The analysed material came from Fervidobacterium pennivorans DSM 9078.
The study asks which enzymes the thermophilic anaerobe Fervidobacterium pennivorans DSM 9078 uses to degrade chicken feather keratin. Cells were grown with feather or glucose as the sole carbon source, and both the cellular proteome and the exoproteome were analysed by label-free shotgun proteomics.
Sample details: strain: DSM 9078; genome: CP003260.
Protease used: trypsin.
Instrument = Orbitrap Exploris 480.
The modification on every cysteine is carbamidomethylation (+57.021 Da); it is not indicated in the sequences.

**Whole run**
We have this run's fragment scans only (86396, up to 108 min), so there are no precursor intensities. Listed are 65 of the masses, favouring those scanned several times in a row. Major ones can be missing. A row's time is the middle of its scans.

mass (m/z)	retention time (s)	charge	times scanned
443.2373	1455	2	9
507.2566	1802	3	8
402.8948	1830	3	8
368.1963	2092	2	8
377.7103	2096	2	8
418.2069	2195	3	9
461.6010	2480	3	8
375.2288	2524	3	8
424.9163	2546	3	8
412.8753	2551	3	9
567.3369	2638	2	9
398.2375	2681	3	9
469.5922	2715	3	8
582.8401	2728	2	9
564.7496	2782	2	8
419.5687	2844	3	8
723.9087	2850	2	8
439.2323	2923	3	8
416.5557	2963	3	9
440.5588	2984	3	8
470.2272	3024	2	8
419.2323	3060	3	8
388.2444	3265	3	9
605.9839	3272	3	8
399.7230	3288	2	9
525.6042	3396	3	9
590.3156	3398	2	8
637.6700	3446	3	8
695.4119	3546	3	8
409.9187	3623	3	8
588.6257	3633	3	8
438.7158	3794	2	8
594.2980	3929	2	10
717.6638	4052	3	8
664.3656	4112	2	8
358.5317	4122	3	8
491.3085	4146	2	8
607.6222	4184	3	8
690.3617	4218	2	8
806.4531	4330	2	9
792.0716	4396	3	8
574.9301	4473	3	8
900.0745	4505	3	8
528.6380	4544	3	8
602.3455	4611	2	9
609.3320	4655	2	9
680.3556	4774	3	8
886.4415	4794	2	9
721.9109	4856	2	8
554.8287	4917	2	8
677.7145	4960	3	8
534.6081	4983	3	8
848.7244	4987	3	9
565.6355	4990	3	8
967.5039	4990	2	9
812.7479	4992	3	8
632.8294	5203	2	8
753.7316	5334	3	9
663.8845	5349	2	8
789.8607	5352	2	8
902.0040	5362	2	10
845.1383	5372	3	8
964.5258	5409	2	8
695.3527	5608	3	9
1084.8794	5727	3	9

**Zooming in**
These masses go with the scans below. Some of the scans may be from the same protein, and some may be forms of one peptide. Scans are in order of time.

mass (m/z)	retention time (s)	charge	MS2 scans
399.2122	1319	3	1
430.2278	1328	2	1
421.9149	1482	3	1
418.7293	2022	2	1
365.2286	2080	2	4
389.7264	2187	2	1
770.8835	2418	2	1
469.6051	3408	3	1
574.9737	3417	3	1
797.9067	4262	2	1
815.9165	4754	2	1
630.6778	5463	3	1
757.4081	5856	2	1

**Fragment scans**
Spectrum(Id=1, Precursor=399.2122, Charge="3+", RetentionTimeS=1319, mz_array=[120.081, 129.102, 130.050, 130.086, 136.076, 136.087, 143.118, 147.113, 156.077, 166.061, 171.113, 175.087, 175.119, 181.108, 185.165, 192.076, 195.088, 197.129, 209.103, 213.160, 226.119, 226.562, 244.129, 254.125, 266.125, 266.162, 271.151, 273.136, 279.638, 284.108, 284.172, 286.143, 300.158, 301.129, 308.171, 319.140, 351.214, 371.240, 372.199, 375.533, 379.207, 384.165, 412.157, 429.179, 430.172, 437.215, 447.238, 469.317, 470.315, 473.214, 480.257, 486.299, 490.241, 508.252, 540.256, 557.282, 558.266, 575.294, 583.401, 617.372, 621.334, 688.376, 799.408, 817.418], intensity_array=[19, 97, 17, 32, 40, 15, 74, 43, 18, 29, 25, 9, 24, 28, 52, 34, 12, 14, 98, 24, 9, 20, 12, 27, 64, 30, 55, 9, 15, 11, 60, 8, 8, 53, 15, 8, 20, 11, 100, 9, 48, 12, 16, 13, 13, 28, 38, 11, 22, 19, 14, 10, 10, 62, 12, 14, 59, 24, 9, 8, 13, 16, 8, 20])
Peptide: AHGIELQYHK [very high]
Fragment annotation:
y(1)-H2O+ 129.102
y(1)-NH3+ 130.086
Imm-Y 136.076
y(1)+ 147.113
a(2)+ 181.108
b(2)+ 209.103
b(3)+ 266.125
y(2)-H2O+ 266.162
y(4)-NH3++ 279.638
y(2)+ 284.172
internal GIE 300.158
internal HGI 308.171
a(4)+ 351.214
y(9)+++ 375.533
b(4)+ 379.207
internal HGIE 437.215
y(3)+ 447.238
a(5)+ 480.257
b(5)-H2O+ 490.241
b(5)+ 508.252
y(4)-H2O+ 557.282
y(4)-NH3+ 558.266
y(4)+ 575.294
b(6)+ 621.334
y(5)+ 688.376
y(6)-H2O+ 799.408
y(6)+ 817.418

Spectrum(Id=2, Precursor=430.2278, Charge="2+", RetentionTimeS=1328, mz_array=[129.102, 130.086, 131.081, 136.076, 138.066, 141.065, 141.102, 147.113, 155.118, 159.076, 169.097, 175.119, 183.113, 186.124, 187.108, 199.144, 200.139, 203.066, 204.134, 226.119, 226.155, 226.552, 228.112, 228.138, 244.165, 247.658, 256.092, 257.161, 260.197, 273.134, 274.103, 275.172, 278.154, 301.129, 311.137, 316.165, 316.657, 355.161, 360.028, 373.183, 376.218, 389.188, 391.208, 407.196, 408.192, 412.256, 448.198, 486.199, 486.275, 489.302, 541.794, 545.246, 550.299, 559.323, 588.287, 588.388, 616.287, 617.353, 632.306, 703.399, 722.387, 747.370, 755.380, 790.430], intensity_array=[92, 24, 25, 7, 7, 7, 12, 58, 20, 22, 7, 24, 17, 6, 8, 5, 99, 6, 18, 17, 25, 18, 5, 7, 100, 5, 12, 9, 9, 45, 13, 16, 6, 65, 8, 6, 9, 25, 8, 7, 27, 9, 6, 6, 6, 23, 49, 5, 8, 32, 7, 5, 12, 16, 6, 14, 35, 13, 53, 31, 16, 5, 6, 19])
Peptide: HYFPAPK [very high]
Fragment annotation:
y(1)-H2O+ 129.102
y(1)-NH3+ 130.086
Imm-Y 136.076
y(1)+ 147.113
y(2)-H2O+ 226.155
y(2)+ 244.165
b(2)+ 301.129
internal FPA 316.165
internal YFP 408.192
y(4)+ 412.256
b(3)+ 448.198
b(4)+ 545.246
y(5)+ 559.323
b(5)+ 616.287
y(6)+ 722.387

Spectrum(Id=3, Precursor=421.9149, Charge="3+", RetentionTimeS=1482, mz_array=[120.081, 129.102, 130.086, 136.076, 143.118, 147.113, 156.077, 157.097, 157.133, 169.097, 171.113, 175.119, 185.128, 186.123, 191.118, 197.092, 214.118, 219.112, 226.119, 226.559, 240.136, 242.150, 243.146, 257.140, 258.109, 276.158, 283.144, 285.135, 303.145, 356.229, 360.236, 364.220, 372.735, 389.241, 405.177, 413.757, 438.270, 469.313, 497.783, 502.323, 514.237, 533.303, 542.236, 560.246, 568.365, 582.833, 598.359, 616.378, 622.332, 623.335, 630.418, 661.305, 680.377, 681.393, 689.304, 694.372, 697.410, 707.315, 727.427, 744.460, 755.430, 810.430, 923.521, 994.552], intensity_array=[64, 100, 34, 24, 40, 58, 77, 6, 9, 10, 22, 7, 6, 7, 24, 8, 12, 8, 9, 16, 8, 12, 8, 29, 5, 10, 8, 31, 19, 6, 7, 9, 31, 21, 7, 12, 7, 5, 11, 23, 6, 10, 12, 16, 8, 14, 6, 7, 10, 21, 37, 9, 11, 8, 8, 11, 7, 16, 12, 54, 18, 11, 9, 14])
Peptide: VGIALEKDYKK [very high]
Fragment annotation:
a(2)+ 129.102
y(1)-NH3+ 130.086
Imm-Y 136.076
y(1)+ 147.113
b(2)+ 157.097
internal GIA 242.150
b(7)++ 356.229
y(3)+ 438.270
y(8)++ 497.783
y(10)++ 582.833
y(5)+ 681.393
y(6)+ 810.430
y(7)+ 923.521
y(8)+ 994.552

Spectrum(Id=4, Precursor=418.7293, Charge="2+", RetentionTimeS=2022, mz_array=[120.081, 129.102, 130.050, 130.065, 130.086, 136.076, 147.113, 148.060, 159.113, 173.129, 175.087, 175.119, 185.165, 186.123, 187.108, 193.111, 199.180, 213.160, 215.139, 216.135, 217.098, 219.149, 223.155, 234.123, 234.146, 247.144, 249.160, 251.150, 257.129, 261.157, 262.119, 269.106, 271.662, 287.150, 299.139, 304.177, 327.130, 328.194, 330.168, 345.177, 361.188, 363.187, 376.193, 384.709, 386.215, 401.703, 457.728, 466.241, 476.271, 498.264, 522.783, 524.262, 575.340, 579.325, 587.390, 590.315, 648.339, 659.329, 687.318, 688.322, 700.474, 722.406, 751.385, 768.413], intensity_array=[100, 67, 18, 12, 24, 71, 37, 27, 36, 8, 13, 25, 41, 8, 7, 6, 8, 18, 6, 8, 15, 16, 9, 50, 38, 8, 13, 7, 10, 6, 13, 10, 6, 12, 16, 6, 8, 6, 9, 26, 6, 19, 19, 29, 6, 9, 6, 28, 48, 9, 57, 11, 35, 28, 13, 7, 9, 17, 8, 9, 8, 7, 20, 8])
Peptide: NFVIESK [very high]
Fragment annotation:
Imm-F 120.081
y(1)-H2O+ 129.102
y(1)-NH3+ 130.086
y(1)+ 147.113
y(2)-H2O+ 216.135
a(2)+ 234.123
y(2)+ 234.146
b(2)+ 262.119
internal IES 330.168
y(3)-H2O+ 345.177
b(3)+ 361.188
y(3)+ 363.187
y(4)+ 476.271
y(5)+ 575.340
y(6)+ 722.406

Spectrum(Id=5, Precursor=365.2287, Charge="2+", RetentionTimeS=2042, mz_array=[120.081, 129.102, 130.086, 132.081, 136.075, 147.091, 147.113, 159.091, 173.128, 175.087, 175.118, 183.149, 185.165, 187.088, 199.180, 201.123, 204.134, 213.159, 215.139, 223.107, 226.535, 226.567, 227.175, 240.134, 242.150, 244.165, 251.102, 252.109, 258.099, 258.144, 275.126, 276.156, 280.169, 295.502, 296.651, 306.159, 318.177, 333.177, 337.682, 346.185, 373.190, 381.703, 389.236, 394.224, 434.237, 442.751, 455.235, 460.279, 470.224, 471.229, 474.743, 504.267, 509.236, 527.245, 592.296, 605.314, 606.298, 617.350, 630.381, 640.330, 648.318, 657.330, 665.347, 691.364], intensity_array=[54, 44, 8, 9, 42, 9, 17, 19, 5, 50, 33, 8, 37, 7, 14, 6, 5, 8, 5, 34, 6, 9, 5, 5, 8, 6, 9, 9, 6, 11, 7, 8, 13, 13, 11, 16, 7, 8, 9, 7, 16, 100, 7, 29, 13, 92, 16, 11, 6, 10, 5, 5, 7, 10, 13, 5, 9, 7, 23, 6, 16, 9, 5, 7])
Relative to scan 3, the neutral mass is about 534.28 Da lighter. Recurring here: that scan's y(1)+. Moved by the same mass: that scan's y(6)+ to 276.156 (y(2)+ here), y(7)+ to 389.236 (y(3)+ here), y(8)+ to 460.279 (y(4)+ here).
Peptide: VGIALEK [high]
Fragment annotation:
a(2)+ 129.102
y(1)-NH3+ 130.086
y(1)+ 147.113
y(2)-H2O+ 258.144
y(2)+ 276.156
y(3)+ 389.236
y(4)+ 460.279
y(6)+ 630.381

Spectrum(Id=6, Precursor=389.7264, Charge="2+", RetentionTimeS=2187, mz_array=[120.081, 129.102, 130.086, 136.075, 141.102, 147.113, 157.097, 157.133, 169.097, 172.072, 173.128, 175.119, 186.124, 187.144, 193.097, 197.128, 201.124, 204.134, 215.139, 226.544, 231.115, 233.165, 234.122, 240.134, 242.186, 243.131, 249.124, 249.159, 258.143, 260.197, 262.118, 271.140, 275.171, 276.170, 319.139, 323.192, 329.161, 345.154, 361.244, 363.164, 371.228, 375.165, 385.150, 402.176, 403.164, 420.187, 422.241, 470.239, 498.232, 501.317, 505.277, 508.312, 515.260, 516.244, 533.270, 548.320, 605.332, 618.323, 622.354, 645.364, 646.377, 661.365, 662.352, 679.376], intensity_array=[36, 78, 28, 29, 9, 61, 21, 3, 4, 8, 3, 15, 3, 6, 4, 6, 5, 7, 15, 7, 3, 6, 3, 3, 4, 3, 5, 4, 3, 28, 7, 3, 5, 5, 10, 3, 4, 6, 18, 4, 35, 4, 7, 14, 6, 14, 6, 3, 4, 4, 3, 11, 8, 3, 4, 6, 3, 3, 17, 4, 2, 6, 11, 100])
Peptide: VGNFTLK [very high]
Fragment annotation:
Imm-F 120.081
a(2)+ 129.102
y(1)-NH3+ 130.086
y(1)+ 147.113
b(2)+ 157.097
internal GN 172.072
internal TL-CO 187.144
internal TL-H2O 197.128
internal TL 215.139
internal FT-H2O 231.115
internal NF-CO 234.122
y(2)-H2O+ 242.186
internal FT 249.124
y(2)+ 260.197
internal NF 262.118
b(3)+ 271.140
internal GNF 319.139
internal NFT-H2O 345.154
y(3)+ 361.244
internal NFT 363.164
internal GNFT 420.187
y(4)+ 508.312
y(5)-NH3+ 605.332
y(5)+ 622.354
y(6)-H2O+ 661.365
y(6)-NH3+ 662.352
y(6)+ 679.376

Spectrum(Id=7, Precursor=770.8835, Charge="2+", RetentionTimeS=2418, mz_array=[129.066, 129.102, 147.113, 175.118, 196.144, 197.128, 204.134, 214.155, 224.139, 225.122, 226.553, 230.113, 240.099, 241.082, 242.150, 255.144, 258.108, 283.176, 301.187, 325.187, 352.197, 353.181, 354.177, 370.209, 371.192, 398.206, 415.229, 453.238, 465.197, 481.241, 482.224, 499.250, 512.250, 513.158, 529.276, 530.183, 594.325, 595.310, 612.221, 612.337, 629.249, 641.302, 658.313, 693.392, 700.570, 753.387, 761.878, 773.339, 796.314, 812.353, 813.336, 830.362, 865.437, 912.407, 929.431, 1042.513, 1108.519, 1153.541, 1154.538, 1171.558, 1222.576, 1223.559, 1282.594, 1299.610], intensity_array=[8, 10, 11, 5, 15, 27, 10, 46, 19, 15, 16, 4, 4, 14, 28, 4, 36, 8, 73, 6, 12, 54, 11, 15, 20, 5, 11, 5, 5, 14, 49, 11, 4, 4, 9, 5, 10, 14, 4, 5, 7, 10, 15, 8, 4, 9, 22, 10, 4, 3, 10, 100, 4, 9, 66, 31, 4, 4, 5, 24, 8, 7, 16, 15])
Peptide: QLQELVGDENNPGK [very high]
Fragment annotation:
y(1)-H2O+ 129.102
y(1)+ 147.113
y(2)+ 204.134
a(2)+ 214.155
b(2)-H2O+ 224.139
b(2)-NH3+ 225.122
internal QE-CO 230.113
internal QE-H2O 240.099
b(2)+ 242.150
internal QE 258.108
y(3)-H2O+ 283.176
y(3)+ 301.187
b(3)-H2O+ 352.197
b(3)-NH3+ 353.181
b(3)+ 370.209
internal LQE 371.192
y(4)-NH3+ 398.206
y(4)+ 415.229
b(4)-H2O+ 481.241
b(4)-NH3+ 482.224
b(4)+ 499.250
y(5)-NH3+ 512.250
y(5)+ 529.276
b(5)-H2O+ 594.325
b(5)-NH3+ 595.310
b(5)+ 612.337
y(12)-H2O++ 641.302
y(6)+ 658.313
b(6)-H2O+ 693.392
prec-H2O++ 761.878
y(7)+ 773.339
y(8)-H2O+ 812.353
y(8)-NH3+ 813.336
y(8)+ 830.362
b(8)-H2O+ 865.437
y(9)-NH3+ 912.407
y(9)+ 929.431
y(10)+ 1042.513
b(10)-H2O+ 1108.519
y(11)-H2O+ 1153.541
y(11)-NH3+ 1154.538
y(11)+ 1171.558
b(11)-H2O+ 1222.576
b(11)-NH3+ 1223.559
y(12)-NH3+ 1282.594
y(12)+ 1299.610

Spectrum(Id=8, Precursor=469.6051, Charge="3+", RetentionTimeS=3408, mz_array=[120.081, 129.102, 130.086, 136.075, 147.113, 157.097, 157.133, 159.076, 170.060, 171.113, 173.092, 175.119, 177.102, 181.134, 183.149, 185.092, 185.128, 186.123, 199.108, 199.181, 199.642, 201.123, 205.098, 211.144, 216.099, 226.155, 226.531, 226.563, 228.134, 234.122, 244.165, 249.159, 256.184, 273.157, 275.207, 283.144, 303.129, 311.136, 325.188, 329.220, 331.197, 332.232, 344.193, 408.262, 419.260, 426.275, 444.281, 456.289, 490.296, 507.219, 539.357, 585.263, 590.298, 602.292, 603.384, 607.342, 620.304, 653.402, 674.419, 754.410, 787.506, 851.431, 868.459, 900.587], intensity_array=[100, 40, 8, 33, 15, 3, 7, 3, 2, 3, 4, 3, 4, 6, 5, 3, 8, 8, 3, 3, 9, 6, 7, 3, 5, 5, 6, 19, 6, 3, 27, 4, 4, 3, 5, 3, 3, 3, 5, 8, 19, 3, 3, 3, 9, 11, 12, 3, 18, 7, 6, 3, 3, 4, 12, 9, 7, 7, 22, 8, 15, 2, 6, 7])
Peptide: FGSSQILAIASGKK [very high]
Fragment annotation:
Imm-F 120.081
y(1)-H2O+ 129.102
y(1)-NH3+ 130.086
y(1)+ 147.113
internal LA-CO 157.133
internal AS 159.076
a(2)+ 177.102
internal LA 185.128
internal GK 186.123
b(2)+ 205.098
internal SQ 216.099
internal SGK 273.157
y(2)+ 275.207
internal SSQ 303.129
y(3)+ 332.232
internal ASGK 344.193
y(4)+ 419.260
y(5)+ 490.296
b(5)+ 507.219
b(6)-H2O+ 602.292
y(6)+ 603.384
b(6)+ 620.304
y(7)+ 674.419
y(8)+ 787.506
y(9)+ 900.587

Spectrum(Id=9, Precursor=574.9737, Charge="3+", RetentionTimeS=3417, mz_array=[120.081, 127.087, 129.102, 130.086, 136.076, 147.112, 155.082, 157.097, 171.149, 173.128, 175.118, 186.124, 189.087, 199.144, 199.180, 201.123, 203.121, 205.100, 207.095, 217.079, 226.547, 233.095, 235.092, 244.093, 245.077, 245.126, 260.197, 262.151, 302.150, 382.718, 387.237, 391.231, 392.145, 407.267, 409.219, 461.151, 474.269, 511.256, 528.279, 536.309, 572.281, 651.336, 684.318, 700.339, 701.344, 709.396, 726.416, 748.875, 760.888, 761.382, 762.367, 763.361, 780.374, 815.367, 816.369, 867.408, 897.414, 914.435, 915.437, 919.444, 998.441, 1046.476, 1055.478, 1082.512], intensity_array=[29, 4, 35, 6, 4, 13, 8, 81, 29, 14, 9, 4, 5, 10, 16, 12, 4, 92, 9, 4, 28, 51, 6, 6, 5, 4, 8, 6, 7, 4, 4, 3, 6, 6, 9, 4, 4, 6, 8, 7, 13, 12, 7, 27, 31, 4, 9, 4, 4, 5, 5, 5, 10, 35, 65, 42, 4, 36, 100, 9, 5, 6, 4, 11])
Peptide: LIGPFIYSEENGQKK [low]
Fragment annotation:
Imm-F 120.081
y(1)-H2O+ 129.102
y(1)-NH3+ 130.086
Imm-Y 136.076
y(1)+ 147.112
a(2)+ 199.180
y(13)++ 748.875
y(8)+ 919.444
y(9)+ 1082.512
Probably mixed in: VVKDLNGMSEDEFLK, 3+, precursor 575.29. Ions: b(2)+ 199.144, y(2)+ 260.197, y(3)+ 407.267, y(4)+ 536.309, y(5)+ 651.336, b(7)+ 726.416, y(6)+ 780.374, y(7)+ 867.408, y(9)+ 1055.478

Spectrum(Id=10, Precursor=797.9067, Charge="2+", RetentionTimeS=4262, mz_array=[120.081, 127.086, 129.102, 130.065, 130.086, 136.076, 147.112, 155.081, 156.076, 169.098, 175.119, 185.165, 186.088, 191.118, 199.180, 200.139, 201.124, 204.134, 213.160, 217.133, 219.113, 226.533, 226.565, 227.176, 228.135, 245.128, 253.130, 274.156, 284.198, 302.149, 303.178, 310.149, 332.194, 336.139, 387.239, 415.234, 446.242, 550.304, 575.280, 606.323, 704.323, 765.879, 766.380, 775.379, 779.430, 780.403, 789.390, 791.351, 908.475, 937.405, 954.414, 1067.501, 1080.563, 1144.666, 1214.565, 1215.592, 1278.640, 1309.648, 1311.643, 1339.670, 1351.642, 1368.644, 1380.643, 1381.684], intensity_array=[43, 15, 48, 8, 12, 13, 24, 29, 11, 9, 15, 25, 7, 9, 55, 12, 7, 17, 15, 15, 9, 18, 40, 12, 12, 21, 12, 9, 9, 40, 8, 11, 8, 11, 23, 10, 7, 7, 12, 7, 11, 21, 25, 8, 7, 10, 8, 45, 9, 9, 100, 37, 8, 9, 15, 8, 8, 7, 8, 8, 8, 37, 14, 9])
Peptide: LIGPFIYSEENGQK [very high]
Fragment annotation:
Imm-F 120.081
internal GP-CO 127.086
y(1)-H2O+ 129.102
y(1)-NH3+ 130.086
Imm-Y 136.076
y(1)+ 147.112
internal GP 155.081
internal GQ 186.088
a(2)+ 199.180
internal PF-CO 217.133
b(2)+ 227.176
internal PF 245.128
b(3)+ 284.198
internal GPF 302.149
y(3)+ 332.194
internal IGPF 415.234
y(4)+ 446.242
y(5)+ 575.280
y(6)+ 704.323
prec-NH3++ 789.390
y(7)+ 791.351
y(8)-NH3+ 937.405
y(8)+ 954.414
y(9)+ 1067.501
y(10)+ 1214.565
y(11)+ 1311.643
y(12)-NH3+ 1351.642
y(12)+ 1368.644

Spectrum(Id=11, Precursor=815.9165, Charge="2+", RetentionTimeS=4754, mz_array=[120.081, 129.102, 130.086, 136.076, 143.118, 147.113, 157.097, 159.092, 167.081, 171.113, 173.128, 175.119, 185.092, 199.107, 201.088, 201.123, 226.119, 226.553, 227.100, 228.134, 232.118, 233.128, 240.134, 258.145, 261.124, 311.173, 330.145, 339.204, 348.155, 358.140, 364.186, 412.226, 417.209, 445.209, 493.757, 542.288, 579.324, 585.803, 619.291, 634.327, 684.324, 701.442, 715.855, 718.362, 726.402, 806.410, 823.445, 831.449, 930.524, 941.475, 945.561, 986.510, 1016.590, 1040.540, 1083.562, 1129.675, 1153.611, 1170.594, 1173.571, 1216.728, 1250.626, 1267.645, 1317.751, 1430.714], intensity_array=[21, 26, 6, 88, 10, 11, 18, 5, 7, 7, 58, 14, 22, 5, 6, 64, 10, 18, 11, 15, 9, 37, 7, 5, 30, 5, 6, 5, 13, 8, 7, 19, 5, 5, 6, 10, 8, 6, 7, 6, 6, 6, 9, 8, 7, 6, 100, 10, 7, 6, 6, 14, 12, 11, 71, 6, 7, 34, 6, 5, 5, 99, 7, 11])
Peptide: TVYPSPYPFYGAIR [very high]
Fragment annotation:
Imm-F 120.081
Imm-Y 136.076
internal PS-CO 157.097
internal PS-H2O 167.081
a(2)+ 173.128
y(1)+ 175.119
internal PS 185.092
b(2)+ 201.123
internal YP-CO 233.128
internal YP 261.124
internal YPS-H2O 330.145
internal YPS 348.155
b(3)+ 364.186
y(7)++ 412.226
internal YPSP 445.209
y(8)++ 493.757
y(9)++ 542.288
y(5)+ 579.324
y(10)++ 585.803
y(11)++ 634.327
y(12)++ 715.855
y(7)+ 823.445
y(8)+ 986.510
y(9)+ 1083.562
y(10)+ 1170.594
y(11)-NH3+ 1250.626
y(11)+ 1267.645
y(12)+ 1430.714

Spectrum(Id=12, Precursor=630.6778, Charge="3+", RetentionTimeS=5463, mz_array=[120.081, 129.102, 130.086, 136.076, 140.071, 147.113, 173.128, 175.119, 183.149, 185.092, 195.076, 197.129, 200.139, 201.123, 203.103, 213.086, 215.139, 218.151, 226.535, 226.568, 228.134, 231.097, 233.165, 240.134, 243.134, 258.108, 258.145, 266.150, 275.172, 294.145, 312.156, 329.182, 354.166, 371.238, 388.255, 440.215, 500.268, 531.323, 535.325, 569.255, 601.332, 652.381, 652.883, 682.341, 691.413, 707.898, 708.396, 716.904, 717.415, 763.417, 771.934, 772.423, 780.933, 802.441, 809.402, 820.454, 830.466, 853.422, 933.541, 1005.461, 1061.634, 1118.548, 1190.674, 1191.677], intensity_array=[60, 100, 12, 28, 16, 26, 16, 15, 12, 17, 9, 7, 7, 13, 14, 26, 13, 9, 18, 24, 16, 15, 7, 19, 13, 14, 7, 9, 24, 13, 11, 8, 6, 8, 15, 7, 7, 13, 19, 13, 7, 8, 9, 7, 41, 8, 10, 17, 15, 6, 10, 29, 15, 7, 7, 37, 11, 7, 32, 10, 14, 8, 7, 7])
Peptide: ETVQELEKLEGVFLGAK [very high]
Fragment annotation:
Imm-F 120.081
y(1)-H2O+ 129.102
y(1)-NH3+ 130.086
y(1)+ 147.113
y(2)-H2O+ 200.139
y(2)-NH3+ 201.123
a(2)+ 203.103
b(2)-H2O+ 213.086
internal EL-CO 215.139
y(2)+ 218.151
internal VQ 228.134
b(2)+ 231.097
internal EL 243.134
internal QE 258.108
y(3)-NH3+ 258.145
y(3)+ 275.172
b(3)-H2O+ 312.156
internal TVQ 329.182
y(4)+ 388.255
b(4)-H2O+ 440.215
internal ELEK 500.268
y(10)++ 531.323
y(5)+ 535.325
b(5)-H2O+ 569.255
y(12)++ 652.381
y(12)++ M+1 652.883
b(6)-H2O+ 682.341
y(7)+ 691.413
y(13)-H2O++ 707.898
y(13)-NH3++ 708.396
y(13)++ 716.904
y(14)-H2O++ 771.934
y(14)-NH3++ 772.423
y(14)++ 780.933
y(8)-H2O+ 802.441
y(8)+ 820.454
y(15)++ 830.466
y(9)+ 933.541
y(10)+ 1061.634
y(11)+ 1190.674
y(11)+ M+1 1191.677

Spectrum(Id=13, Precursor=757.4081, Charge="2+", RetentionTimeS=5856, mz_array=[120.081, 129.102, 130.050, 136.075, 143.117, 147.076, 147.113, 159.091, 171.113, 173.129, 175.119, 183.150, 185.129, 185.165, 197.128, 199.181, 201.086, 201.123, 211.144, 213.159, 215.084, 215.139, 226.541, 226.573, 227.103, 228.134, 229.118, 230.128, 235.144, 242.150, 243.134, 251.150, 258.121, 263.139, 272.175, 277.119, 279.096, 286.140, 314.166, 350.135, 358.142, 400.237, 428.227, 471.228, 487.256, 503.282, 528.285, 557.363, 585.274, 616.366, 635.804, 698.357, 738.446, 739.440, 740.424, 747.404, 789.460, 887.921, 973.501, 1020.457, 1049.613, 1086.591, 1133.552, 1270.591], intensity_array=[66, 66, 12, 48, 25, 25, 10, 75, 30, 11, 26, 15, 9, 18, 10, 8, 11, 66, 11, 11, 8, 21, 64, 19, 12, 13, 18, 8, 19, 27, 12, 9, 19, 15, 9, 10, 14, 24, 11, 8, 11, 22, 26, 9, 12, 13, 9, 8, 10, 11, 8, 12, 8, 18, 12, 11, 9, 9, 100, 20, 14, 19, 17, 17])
Peptide: GLAWIPEMINIEK [very high]
Fragment annotation:
y(1)-H2O+ 129.102
a(2)+ 143.117
y(1)+ 147.113
Imm-W 159.091
b(2)+ 171.113
b(3)+ 242.150
internal PEM 358.142
a(4)+ 400.237
b(4)+ 428.227
internal IPEM 471.228
y(8)++ 487.256
y(4)+ 503.282
internal PEMIN 585.274
y(5)+ 616.366
internal PEMINI 698.357
y(6)+ 747.404
y(8)+ 973.501
y(9)+ 1086.591

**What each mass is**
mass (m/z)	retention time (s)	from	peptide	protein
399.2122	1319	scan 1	AHGIELQYHK	CRISPR-associated protein, Cmr3 family (H9UDL0)
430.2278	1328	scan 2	HYFPAPK	CRISPR-associated protein, Cmr3 family (H9UDL0)
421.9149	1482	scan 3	VGIALEKDYKK	CRISPR-associated protein, Cmr3 family (H9UDL0)
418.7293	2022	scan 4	NFVIESK	CRISPR-associated protein, Cmr3 family (H9UDL0)
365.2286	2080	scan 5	VGIALEK	CRISPR-associated protein, Cmr3 family (H9UDL0)
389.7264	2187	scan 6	VGNFTLK	CRISPR-associated protein, Cmr3 family (H9UDL0)
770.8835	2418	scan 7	QLQELVGDENNPGK	CRISPR-associated protein, Cmr3 family (H9UDL0)
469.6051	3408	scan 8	FGSSQILAIASGKK	CRISPR-associated protein, Cmr3 family (H9UDL0)
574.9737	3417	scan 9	LIGPFIYSEENGQKK (uncertain)	CRISPR-associated protein, Cmr3 family (H9UDL0), if the peptide is right
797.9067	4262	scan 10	LIGPFIYSEENGQK	CRISPR-associated protein, Cmr3 family (H9UDL0)
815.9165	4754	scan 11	TVYPSPYPFYGAIR	CRISPR-associated protein, Cmr3 family (H9UDL0)
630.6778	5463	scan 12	ETVQELEKLEGVFLGAK	CRISPR-associated protein, Cmr3 family (H9UDL0)
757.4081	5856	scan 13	GLAWIPEMINIEK	CRISPR-associated protein, Cmr3 family (H9UDL0)

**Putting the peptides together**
- Scans 1, 2, 3, 4, 5, 6, 7, 8, 10, 11, 12 and 13: 12 peptides of CRISPR-associated protein, Cmr3 family (Ferpe_1535, H9UDL0). These scans cover residues 32-45, 51-60, 67-80, 83-96, 98-104, 129-148, 175-192, 219-235 and 283-296 of its 360 residues. Scan 9 may belong here too.